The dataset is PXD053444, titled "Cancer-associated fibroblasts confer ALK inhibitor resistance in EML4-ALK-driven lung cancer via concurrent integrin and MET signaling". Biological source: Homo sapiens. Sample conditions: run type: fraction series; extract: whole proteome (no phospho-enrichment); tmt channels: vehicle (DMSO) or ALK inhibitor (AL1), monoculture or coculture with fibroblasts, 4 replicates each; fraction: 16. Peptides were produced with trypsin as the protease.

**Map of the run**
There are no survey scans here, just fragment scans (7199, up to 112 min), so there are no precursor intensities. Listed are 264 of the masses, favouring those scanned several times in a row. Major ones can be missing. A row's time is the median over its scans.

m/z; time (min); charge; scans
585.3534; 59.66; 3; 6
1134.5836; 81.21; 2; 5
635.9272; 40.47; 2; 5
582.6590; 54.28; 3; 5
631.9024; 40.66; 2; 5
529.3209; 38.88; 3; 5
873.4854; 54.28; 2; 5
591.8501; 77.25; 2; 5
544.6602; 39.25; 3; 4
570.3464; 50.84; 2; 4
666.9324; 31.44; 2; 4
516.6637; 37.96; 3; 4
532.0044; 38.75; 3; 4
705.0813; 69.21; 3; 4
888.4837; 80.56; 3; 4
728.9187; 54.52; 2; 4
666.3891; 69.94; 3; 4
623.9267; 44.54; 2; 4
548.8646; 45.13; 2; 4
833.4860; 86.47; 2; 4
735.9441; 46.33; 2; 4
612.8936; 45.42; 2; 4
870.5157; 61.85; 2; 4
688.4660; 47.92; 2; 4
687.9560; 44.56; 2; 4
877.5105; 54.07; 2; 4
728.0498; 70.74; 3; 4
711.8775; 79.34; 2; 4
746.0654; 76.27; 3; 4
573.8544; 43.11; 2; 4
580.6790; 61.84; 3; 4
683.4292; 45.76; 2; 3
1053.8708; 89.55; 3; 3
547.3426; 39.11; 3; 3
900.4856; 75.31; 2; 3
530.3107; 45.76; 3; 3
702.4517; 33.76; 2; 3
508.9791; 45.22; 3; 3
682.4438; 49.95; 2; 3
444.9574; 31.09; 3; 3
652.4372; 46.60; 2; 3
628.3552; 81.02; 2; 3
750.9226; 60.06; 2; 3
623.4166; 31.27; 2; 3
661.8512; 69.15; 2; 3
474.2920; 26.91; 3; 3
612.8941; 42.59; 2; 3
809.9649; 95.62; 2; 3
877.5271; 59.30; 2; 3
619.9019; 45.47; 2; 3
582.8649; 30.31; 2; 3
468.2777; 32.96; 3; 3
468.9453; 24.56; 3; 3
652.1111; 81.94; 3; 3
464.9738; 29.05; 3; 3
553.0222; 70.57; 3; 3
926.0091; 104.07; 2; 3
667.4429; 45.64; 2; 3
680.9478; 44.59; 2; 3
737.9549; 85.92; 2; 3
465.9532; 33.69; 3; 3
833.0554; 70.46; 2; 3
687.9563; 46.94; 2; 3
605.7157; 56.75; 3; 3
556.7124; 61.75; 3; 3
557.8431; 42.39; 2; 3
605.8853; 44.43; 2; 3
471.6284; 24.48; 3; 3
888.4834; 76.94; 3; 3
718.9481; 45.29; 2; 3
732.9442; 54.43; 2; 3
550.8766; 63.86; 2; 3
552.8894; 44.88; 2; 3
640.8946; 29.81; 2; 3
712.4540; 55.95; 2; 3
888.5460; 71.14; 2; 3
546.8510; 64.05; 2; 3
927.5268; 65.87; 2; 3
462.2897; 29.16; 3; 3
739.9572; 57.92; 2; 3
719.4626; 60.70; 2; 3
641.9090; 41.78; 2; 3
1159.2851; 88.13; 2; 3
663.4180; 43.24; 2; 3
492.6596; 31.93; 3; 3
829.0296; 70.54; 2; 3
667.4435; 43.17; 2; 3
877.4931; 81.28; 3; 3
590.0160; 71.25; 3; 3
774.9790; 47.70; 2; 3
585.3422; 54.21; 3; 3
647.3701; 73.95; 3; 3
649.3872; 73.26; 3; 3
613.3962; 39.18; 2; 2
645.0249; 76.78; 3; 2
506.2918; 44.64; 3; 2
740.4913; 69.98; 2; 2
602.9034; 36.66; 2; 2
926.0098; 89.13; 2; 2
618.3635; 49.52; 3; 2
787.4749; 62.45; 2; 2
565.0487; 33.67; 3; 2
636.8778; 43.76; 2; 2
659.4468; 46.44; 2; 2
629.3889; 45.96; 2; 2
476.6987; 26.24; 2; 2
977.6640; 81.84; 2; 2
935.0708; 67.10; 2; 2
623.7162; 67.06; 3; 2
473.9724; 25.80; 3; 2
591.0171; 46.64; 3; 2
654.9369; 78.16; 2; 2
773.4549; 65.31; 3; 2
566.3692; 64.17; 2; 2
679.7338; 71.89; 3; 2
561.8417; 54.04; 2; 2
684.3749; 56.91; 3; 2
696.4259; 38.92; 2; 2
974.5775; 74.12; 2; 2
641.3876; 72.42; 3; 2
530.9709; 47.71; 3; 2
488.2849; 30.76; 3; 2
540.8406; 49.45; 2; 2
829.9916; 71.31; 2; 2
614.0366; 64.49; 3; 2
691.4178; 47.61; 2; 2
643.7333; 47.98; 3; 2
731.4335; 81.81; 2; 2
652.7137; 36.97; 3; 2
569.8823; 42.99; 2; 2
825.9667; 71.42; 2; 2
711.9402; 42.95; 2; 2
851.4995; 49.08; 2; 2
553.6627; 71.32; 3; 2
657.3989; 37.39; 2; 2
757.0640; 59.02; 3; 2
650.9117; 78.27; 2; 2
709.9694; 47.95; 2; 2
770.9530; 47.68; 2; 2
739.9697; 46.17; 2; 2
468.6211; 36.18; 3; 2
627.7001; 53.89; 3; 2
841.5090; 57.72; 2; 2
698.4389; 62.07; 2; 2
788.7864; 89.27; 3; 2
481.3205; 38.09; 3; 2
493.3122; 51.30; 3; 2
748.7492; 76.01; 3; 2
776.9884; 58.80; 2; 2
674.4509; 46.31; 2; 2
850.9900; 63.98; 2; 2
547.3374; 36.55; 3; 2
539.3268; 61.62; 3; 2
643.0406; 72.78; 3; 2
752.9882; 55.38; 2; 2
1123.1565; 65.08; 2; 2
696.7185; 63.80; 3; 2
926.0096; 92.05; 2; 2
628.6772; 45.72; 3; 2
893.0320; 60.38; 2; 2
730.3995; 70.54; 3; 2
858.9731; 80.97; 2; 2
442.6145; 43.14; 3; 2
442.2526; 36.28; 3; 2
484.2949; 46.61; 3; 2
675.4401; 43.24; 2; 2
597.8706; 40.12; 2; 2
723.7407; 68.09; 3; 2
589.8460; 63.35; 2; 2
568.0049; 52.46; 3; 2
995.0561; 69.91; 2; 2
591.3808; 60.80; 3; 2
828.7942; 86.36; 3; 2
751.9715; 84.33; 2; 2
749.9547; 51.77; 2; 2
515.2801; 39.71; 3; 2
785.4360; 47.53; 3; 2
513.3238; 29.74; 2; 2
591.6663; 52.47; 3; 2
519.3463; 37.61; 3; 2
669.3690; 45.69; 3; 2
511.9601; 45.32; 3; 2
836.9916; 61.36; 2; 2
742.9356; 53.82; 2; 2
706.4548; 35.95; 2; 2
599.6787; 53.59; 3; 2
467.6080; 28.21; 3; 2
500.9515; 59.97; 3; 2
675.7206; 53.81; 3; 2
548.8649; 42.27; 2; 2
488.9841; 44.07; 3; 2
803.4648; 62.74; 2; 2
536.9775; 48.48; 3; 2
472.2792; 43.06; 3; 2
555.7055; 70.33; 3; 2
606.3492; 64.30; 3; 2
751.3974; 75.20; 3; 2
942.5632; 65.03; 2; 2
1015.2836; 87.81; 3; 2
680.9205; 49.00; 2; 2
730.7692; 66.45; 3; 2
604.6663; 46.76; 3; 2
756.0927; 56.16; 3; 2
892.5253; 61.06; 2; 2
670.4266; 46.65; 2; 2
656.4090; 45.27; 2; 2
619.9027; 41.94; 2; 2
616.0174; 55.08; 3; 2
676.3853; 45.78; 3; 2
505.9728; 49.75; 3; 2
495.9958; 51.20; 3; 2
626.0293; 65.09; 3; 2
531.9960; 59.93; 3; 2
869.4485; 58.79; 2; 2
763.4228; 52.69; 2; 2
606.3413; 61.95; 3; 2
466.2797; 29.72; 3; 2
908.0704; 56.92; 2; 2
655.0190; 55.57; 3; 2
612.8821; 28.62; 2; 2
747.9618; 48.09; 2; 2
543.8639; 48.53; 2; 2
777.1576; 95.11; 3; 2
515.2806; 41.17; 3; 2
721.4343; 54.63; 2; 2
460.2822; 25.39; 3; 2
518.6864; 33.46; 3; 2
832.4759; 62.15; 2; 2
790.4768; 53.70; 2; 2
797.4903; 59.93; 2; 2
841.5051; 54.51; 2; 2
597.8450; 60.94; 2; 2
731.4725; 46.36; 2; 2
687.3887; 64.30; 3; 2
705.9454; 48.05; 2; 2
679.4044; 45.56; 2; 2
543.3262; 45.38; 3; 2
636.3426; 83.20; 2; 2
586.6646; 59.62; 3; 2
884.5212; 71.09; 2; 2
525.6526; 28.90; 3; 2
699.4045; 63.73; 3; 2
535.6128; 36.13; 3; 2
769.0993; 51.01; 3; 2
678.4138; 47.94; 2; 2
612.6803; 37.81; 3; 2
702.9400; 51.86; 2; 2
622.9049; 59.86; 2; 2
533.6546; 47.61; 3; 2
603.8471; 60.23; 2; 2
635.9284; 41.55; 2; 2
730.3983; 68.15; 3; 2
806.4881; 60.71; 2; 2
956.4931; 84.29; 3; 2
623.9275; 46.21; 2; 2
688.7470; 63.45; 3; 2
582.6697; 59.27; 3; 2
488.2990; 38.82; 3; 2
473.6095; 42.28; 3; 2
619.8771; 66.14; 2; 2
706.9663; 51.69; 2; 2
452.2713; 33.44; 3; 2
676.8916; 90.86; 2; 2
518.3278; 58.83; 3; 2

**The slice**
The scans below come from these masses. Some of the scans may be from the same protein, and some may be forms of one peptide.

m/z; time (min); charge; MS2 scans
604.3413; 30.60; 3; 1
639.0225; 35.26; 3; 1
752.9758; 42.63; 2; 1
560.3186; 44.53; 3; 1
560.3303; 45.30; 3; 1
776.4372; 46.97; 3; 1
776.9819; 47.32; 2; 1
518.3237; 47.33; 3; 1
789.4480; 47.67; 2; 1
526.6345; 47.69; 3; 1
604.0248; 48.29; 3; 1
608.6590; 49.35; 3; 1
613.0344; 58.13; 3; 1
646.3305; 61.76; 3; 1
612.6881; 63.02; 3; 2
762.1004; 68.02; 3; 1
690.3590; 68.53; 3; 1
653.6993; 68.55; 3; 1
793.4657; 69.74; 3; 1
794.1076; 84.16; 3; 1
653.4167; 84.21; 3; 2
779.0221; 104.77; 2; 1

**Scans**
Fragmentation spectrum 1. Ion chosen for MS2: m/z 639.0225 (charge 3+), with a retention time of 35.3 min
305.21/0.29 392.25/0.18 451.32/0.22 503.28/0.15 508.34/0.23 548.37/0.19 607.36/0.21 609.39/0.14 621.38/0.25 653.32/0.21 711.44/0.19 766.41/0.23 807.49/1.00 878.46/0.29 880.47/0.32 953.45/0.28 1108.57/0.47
What it could be:
* [+304.2071]-SC[+57.0215]TLARDPTTGK[+304.2071]	secure, 99%
Matched peaks: 305.21: intact tag, 392.25: b1+, 451.32: y1+, 508.34: y2+, 609.39: y3+, 653.32: b3+, 766.41: b4+, 807.49: y5+, 1108.57: b7+

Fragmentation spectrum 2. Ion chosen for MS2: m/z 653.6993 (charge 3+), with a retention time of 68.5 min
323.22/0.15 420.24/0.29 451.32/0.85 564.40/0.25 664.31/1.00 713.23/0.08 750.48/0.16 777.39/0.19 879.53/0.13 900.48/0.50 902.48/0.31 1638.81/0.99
What it could be:
* [+304.2071]-DEDLFREWLK[+304.2071]	secure, 99%
Matched peaks: 420.24: b1+, 451.32: y1+, 564.40: y2+, 664.31: b3+, 750.48: y3+, 777.39: b4+, 879.53: y4+

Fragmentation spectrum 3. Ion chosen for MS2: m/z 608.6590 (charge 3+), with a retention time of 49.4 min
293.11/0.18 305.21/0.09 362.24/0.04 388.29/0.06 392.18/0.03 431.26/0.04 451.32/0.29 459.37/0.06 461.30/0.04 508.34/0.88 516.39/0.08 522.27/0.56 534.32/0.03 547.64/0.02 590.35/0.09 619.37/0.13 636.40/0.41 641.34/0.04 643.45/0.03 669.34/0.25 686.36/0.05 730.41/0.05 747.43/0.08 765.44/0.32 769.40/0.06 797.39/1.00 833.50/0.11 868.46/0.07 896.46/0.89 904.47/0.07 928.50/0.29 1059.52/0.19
What it could be:
* [+304.2071]-GC[+57.0215]FQVYEQGK[+304.2071]	secure, 99%
Matched peaks: 293.11: int. YE, 305.21: intact tag, 362.24: b1+, 392.18: int. VYE, 451.32: y1+, 508.34: y2+, 522.27: b2+, 619.37: y3-NH3+, 636.40: y3+, 641.34: a3+, 669.34: b3+, 747.43: y4-H2O+, 765.44: y4+, 769.40: a4+, 797.39: b4+, 868.46: a5+, 896.46: b5+, 928.50: y5+, 1059.52: b6+

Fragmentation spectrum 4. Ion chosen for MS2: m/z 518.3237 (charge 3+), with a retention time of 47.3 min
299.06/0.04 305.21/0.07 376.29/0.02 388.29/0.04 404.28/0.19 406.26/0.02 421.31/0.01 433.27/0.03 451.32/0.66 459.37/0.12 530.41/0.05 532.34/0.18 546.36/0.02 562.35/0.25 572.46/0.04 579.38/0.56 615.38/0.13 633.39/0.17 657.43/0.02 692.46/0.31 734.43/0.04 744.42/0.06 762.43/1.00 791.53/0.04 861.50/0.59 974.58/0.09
What it could be:
* [+304.2071]-VQTEVLQK[+304.2071]	secure, 99%
Matched peaks: 305.21: intact tag, 376.29: a1+, 404.28: b1+, 451.32: y1+, 532.34: b2+, 562.35: y2-NH3+, 579.38: y2+, 615.38: b3-H2O+, 633.39: b3+, 692.46: y3+, 734.43: a4+, 744.42: b4-H2O+, 762.43: b4+, 791.53: y4+, 861.50: b5+, 974.58: b6+

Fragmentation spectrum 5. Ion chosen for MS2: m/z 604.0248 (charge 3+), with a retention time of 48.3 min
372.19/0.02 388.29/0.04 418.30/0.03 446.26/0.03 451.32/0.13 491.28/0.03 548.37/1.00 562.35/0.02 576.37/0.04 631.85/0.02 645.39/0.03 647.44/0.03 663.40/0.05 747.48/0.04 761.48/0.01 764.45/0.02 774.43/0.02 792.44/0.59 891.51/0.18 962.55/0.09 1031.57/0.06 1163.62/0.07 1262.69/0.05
What it could be:
* [+304.2071]-LGSTEVASNVPK[+304.2071]	secure, 99%
Matched peaks: 372.19: int. VASN, 418.30: b1+, 451.32: y1+, 548.37: y2+, 562.35: b3+, 645.39: b4-H2O+, 647.44: y3+, 663.40: b4+, 761.48: y4+, 764.45: a5+, 774.43: b5-H2O+, 792.44: b5+, 891.51: b6+, 962.55: b7+, 1031.57: b8-H2O+, 1163.62: b9+, 1262.69: b10+

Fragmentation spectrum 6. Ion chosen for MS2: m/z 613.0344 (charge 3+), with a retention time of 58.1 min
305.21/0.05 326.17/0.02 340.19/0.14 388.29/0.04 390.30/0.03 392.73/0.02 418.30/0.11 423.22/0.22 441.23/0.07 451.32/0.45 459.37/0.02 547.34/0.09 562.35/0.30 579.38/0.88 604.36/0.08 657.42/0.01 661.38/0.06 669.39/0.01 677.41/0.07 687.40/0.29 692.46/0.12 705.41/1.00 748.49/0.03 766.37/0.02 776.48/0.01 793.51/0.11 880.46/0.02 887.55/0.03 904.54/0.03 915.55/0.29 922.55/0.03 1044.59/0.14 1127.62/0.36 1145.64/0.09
What it could be:
* [+304.2071]-IEGTPLETIQK[+304.2071]	secure, 99%
Matched peaks: 305.21: intact tag, 340.19: int. PLE, 390.30: a1+, 418.30: b1+, 441.23: int. TPLE, 451.32: y1+, 547.34: b2+, 562.35: y2-NH3+, 579.38: y2+, 604.36: b3+, 677.41: a4+, 687.40: b4-H2O+, 692.46: y3+, 705.41: b4+, 776.48: y4-NH3+, 793.51: y4+, 887.55: a6+, 904.54: y5-H2O+, 915.55: b6+, 922.55: y5+, 1044.59: b7+, 1127.62: b8-H2O+, 1145.64: b8+

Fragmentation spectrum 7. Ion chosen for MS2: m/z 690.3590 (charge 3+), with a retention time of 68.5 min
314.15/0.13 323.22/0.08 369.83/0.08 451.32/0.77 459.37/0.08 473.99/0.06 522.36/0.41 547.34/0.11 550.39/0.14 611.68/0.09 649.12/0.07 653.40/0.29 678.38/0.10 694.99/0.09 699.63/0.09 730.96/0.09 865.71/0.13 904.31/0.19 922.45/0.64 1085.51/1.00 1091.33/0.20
What it could be:
* [+304.2071]-LEMEDYPSFMAK[+304.2071]	secure, 99%
Matched peaks: 451.32: y1+, 522.36: y2+, 547.34: b2+, 653.40: y3+, 678.38: b3+, 922.45: b5+, 1085.51: b6+

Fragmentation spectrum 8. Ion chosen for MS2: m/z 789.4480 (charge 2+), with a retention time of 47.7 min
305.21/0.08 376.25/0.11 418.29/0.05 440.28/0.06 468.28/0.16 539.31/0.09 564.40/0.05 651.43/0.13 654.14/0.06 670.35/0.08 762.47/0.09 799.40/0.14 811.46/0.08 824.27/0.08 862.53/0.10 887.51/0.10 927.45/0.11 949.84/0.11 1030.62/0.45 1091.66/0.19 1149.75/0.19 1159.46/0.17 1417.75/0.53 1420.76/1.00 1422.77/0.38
What it could be:
* [+304.2071]-YAMEQSIK[+304.2071]	secure, 99%
Matched peaks: 305.21: intact tag, 440.28: a1+, 468.28: b1+, 539.31: b2+, 564.40: y2+, 651.43: y3+, 670.35: b3+, 762.47: y4-NH3+, 799.40: b4+, 927.45: b5+

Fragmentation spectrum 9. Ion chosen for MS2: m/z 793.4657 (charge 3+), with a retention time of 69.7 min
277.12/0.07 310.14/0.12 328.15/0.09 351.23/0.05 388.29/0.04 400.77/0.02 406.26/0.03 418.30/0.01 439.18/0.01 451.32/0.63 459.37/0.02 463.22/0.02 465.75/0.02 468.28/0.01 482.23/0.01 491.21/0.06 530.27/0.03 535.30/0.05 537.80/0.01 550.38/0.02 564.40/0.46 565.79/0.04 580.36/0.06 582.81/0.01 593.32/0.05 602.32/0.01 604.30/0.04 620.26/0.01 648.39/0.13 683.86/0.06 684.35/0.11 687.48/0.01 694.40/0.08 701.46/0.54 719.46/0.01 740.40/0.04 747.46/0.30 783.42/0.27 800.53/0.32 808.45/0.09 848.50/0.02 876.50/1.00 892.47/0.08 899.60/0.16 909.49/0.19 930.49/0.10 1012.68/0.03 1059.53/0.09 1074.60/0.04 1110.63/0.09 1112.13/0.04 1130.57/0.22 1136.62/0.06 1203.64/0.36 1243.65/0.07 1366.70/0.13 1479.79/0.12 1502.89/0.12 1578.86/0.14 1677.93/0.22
What it could be:
* [+304.2071]-TELVEPTEYLVVHLK[+304.2071]	secure, 99%
Matched peaks: 310.14: int. EPT-H2O, 328.15: int. EPT, 351.23: y3++, 400.77: y4++, 406.26: b1+, 451.32: y1+, 491.21: int. PTEY, 535.30: b2+, 564.40: y2+, 604.30: int. PTEYL, 648.39: b3+, 701.46: y3+, 719.46: a4+, 747.46: b4+, 800.53: y4+, 848.50: a5+, 876.50: b5+, 899.60: y5+, 1012.68: y6+, 1074.60: b7+, 1203.64: b8+, 1366.70: b9+, 1479.79: b10+, 1502.89: y10+, 1578.86: b11+, 1677.93: b12+

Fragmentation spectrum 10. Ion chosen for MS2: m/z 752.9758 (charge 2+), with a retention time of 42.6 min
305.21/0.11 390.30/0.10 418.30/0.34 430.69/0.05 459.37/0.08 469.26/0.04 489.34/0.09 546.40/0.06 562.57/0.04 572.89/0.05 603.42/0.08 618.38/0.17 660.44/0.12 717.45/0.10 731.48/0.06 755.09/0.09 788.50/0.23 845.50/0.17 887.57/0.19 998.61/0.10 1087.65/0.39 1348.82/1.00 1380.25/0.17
What it could be: no peptide assigned

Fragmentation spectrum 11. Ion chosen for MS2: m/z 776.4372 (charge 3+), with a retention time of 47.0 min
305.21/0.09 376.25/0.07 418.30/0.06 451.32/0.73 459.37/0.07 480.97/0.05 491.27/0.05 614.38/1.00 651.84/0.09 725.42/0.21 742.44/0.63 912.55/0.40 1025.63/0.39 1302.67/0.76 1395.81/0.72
What it could be:
* [+304.2071]-LRNAGNEQDLGIQYK[+304.2071]	probable, 90%
Matched peaks: 418.30: b1+, 451.32: y1+, 614.38: y2+, 651.84: b9++, 725.42: y3-NH3+, 742.44: y3+, 912.55: y5+, 1025.63: y6+, 1302.67: b9+

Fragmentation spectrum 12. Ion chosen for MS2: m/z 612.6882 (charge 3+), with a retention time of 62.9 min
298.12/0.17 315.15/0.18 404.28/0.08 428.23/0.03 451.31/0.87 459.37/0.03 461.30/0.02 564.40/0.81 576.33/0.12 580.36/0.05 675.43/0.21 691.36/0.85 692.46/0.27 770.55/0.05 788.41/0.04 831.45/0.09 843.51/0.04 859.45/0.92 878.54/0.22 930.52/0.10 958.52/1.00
What it could be:
* [+304.2071]-VGDDPAVWQLK[+304.2071]	secure, 99%
Matched peaks: 404.28: b1+, 428.23: int. WQL, 451.31: y1+, 461.30: b2+, 564.40: y2+, 576.33: b3+, 675.43: y3-NH3+, 691.36: b4+, 692.46: y3+, 788.41: b5+, 831.45: a6+, 859.45: b6+, 878.54: y4+, 930.52: a7+, 958.52: b7+

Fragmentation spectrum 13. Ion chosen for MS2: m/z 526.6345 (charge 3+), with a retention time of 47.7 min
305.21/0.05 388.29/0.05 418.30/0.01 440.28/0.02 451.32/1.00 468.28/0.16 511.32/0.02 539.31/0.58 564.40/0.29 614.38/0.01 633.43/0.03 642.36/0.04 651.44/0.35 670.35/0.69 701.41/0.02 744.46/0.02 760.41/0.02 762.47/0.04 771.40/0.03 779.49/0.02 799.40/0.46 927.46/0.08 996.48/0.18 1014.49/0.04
Same neutral mass as scan 8, in a different charge state and at about the same time. Recurring here: that scan's b1+, b2+, b3+, b4+, b5+, y2+ and y3+.
What it could be:
* [+304.2071]-YAMEQSIK[+304.2071]	secure, 99%
Matched peaks: 305.21: intact tag, 440.28: a1+, 451.32: y1+, 468.28: b1+, 511.32: a2+, 539.31: b2+, 564.40: y2+, 633.43: y3-H2O+, 642.36: a3+, 651.44: y3+, 670.35: b3+, 762.47: y4-NH3+, 771.40: a4+, 779.49: y4+, 799.40: b4+, 927.46: b5+, 996.48: b6-H2O+, 1014.49: b6+

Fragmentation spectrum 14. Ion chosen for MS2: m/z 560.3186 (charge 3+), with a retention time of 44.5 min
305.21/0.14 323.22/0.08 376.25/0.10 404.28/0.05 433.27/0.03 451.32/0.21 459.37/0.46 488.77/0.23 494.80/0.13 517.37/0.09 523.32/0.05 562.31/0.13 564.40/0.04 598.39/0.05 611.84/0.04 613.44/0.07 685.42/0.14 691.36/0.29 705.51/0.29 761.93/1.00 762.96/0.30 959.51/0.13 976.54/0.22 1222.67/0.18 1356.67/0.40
What it could be:
* [+304.2071]-AGEEFRSFK[+304.2071]	secure, 98%
Matched peaks: 305.21: intact tag, 376.25: b1+, 433.27: b2+, 451.32: y1+, 494.80: y5++, 562.31: b3+, 598.39: y2+, 685.42: y3+, 691.36: b4+

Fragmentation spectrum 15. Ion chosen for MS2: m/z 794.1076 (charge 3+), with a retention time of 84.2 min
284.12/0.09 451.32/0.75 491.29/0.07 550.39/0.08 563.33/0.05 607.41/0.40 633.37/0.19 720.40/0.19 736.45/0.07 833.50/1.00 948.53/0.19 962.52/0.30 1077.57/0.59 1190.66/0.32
What it could be:
* [+304.2071]-WAASLENLLEDPEGVK[+304.2071] via the M+1 peak	secure, 99%
Matched peaks: 284.12: int. PEG, 451.32: y1+, 491.29: b1+, 550.39: y2+, 607.41: y3+, 633.37: b3+, 720.40: b4+, 736.45: y4+, 833.50: y5+, 948.53: y6+, 962.52: b6+, 1077.57: y7+, 1190.66: y8+

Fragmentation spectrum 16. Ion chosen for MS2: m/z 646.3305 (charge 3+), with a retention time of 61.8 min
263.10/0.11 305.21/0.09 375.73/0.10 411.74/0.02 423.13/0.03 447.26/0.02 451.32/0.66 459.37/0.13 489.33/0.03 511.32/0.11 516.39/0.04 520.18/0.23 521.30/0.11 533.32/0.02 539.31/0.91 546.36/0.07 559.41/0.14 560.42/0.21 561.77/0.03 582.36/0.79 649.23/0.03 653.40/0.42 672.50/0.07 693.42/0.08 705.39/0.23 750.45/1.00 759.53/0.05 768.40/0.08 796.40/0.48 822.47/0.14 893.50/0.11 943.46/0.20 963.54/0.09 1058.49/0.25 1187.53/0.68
What it could be:
* [+304.2071]-SFPC[+57.0215]FDEPAMK[+304.2071]	secure, 99%
Matched peaks: 263.10: int. FD, 305.21: intact tag, 375.73: y4++, 423.13: int. C[+57.0215]FD, 451.32: y1+, 511.32: a2+, 520.18: int. PC[+57.0215]FD, 521.30: b2-H2O+, 539.31: b2+, 582.36: y2+, 649.23: int. PC[+57.0215]FDE, 653.40: y3+, 750.45: y4+, 768.40: a4+, 796.40: b4+, 943.46: b5+, 1058.49: b6+, 1187.53: b7+

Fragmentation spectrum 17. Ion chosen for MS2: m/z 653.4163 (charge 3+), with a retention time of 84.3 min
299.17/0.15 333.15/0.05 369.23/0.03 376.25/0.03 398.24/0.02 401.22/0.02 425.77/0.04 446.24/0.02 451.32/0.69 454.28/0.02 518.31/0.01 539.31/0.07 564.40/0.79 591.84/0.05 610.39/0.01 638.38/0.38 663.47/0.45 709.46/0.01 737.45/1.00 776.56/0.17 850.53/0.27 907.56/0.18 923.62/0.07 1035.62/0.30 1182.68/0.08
What it could be:
* [+304.2071]-AYVVLGQFLVLK[+304.2071]	secure, 99%
Matched peaks: 299.17: int. LGQ, 333.15: int. GQF, 376.25: b1+, 398.24: int. VLGQ, 446.24: int. LGQF, 451.32: y1+, 539.31: b2+, 564.40: y2+, 610.39: a3+, 638.38: b3+, 663.47: y3+, 709.46: a4+, 737.45: b4+, 776.56: y4+, 850.53: b5+, 907.56: b6+, 923.62: y5+, 1035.62: b7+, 1182.68: b8+

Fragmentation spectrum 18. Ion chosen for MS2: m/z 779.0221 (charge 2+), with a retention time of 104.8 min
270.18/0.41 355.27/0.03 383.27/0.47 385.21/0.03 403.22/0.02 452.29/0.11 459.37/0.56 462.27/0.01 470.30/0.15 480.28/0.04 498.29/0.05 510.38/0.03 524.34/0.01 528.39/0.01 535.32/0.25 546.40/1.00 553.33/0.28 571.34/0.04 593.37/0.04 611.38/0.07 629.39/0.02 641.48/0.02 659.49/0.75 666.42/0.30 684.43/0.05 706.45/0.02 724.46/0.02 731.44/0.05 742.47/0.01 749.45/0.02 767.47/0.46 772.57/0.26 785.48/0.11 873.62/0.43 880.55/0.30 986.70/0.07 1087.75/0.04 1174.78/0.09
What it could be: unassigned

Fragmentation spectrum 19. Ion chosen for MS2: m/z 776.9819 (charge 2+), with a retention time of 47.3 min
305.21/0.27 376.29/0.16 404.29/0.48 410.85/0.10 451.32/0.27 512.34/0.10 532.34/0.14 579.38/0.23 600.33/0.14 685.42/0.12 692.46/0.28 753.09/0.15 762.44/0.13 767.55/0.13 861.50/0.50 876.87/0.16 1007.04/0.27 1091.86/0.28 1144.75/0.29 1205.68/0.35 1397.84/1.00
Same neutral mass as scan 4, at another charge and at about the same time. Recurring here: that scan's b1+, b2+, b4+, b5+, y1+, y2+ and y3+.
What it could be:
* [+304.2071]-VQTEVLQK[+304.2071]	secure, 99%
Matched peaks: 305.21: intact tag, 376.29: a1+, 404.29: b1+, 451.32: y1+, 532.34: b2+, 579.38: y2+, 692.46: y3+, 762.44: b4+, 861.50: b5+

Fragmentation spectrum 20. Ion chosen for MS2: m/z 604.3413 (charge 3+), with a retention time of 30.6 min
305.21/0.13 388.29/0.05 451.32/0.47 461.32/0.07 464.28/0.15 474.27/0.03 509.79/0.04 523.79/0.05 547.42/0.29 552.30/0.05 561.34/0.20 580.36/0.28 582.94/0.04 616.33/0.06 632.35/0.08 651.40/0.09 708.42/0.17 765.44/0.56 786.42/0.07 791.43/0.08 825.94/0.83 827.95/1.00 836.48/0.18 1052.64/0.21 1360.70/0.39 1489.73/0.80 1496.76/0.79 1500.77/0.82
What it could be:
* [+304.2071]-RMGPGATAGGAEK[+304.2071]	secure, 99%
Matched peaks: 305.21: intact tag, 451.32: y1+, 461.32: b1+, 523.79: b8++, 552.30: b9++, 580.36: y2+, 616.33: b11++, 632.35: b3-NH3+, 651.40: y3+, 708.42: y4+, 765.44: y5+, 786.42: b5-NH3+, 836.48: y6+, 1360.70: b12+

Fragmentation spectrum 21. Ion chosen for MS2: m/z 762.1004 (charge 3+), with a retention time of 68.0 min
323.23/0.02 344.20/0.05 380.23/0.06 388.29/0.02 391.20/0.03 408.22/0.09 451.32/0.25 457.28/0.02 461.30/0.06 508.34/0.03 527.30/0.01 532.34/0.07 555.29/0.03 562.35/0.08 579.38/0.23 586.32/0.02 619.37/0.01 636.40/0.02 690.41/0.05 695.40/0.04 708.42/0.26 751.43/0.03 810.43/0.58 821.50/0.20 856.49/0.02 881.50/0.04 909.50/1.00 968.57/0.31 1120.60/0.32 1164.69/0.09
What it could be:
* [+304.2071]-GVAYDVPNPVFLEQK[+304.2071]	secure, 99%
Matched peaks: 344.20: int. PVF, 408.22: int. VPNP, 451.32: y1+, 457.28: int. PVFL, 461.30: b2+, 532.34: b3+, 555.29: int. PNPVF, 562.35: y2-NH3+, 579.38: y2+, 586.32: int. PVFLE, 690.41: y3-H2O+, 695.40: b4+, 708.42: y3+, 810.43: b5+, 821.50: y4+, 881.50: a6+, 909.50: b6+, 968.57: y5+, 1120.60: b8+, 1164.69: y7+

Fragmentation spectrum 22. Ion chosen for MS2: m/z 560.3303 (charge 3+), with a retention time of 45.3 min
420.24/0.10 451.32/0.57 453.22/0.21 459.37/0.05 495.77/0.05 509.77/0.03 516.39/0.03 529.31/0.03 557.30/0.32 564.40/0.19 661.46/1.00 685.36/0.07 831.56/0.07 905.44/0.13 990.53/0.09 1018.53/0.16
What it could be:
* [+304.2071]-DHQYGLPIK[+304.2071]	secure, 99%
Matched peaks: 420.24: b1+, 451.32: y1+, 453.22: b5++, 509.77: b6++, 529.31: a2+, 557.30: b2+, 564.40: y2+, 661.46: y3+, 685.36: b3+, 831.56: y5+, 905.44: b5+, 990.53: a6+, 1018.53: b6+

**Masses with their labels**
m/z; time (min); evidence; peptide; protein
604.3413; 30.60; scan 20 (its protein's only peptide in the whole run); [+304.2071]-RMGPGATAGGAEK[+304.2071]; RAB1A (rests on one peptide)
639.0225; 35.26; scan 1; [+304.2071]-SC[+57.0215]TLARDPTTGK[+304.2071]; PUF60
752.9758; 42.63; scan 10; unknown; -
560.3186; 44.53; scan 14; [+304.2071]-AGEEFRSFK[+304.2071]; NOL10
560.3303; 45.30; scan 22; [+304.2071]-DHQYGLPIK[+304.2071]; NOL10
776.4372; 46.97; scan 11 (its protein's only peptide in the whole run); [+304.2071]-LRNAGNEQDLGIQYK[+304.2071]; CTNNA1 (rests on one peptide)
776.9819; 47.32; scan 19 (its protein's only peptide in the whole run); [+304.2071]-VQTEVLQK[+304.2071]; EBNA1BP2 (rests on one peptide)
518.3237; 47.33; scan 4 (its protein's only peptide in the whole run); [+304.2071]-VQTEVLQK[+304.2071]; EBNA1BP2 (rests on one peptide)
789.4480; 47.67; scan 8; [+304.2071]-YAMEQSIK[+304.2071]; PUF60
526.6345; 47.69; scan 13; [+304.2071]-YAMEQSIK[+304.2071]; PUF60
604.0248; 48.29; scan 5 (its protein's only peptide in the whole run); [+304.2071]-LGSTEVASNVPK[+304.2071]; YTHDF2 (rests on one peptide)
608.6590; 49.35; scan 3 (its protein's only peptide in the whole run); [+304.2071]-GC[+57.0215]FQVYEQGK[+304.2071]; ACVR1 (rests on one peptide)
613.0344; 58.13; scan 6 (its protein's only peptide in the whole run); [+304.2071]-IEGTPLETIQK[+304.2071]; NDUFB3 (rests on one peptide)
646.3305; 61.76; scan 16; [+304.2071]-SFPC[+57.0215]FDEPAMK[+304.2071]; ANPEP
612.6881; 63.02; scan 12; [+304.2071]-VGDDPAVWQLK[+304.2071]; TLN1
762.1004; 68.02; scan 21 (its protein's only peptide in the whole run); [+304.2071]-GVAYDVPNPVFLEQK[+304.2071]; CYP51A1 (rests on one peptide)
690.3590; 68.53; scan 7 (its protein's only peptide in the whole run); [+304.2071]-LEMEDYPSFMAK[+304.2071]; AATF (rests on one peptide)
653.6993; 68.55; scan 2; [+304.2071]-DEDLFREWLK[+304.2071]; BANF1
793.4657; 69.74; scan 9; [+304.2071]-TELVEPTEYLVVHLK[+304.2071]; ANPEP
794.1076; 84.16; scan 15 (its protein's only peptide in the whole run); [+304.2071]-WAASLENLLEDPEGVK[+304.2071] via the M+1 peak; RGS10 (rests on one peptide)
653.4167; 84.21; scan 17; [+304.2071]-AYVVLGQFLVLK[+304.2071]; BANF1
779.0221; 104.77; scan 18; unknown; -

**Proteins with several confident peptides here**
- Scans 1, 8 and 13: 2 peptides of Poly(U)-binding-splicing factor PUF60 (PUF60, Q9UHX1). These scans cover residues 73-80 and 254-265 of its 559 residues.
- Scans 2 and 17: 2 peptides of Barrier-to-autointegration factor (BANF1, O75531). These scans cover residues 42-53 and 55-64 of its 89 residues.
- Scans 9 and 16: 2 peptides of Aminopeptidase N (ANPEP, P15144). These scans cover residues 153-167 and 220-230 of its 967 residues.
- Scans 14 and 22: 2 peptides of Nucleolar protein 10 (NOL10, Q9BSC4). These scans cover residues 268-276 and 597-605 of its 688 residues.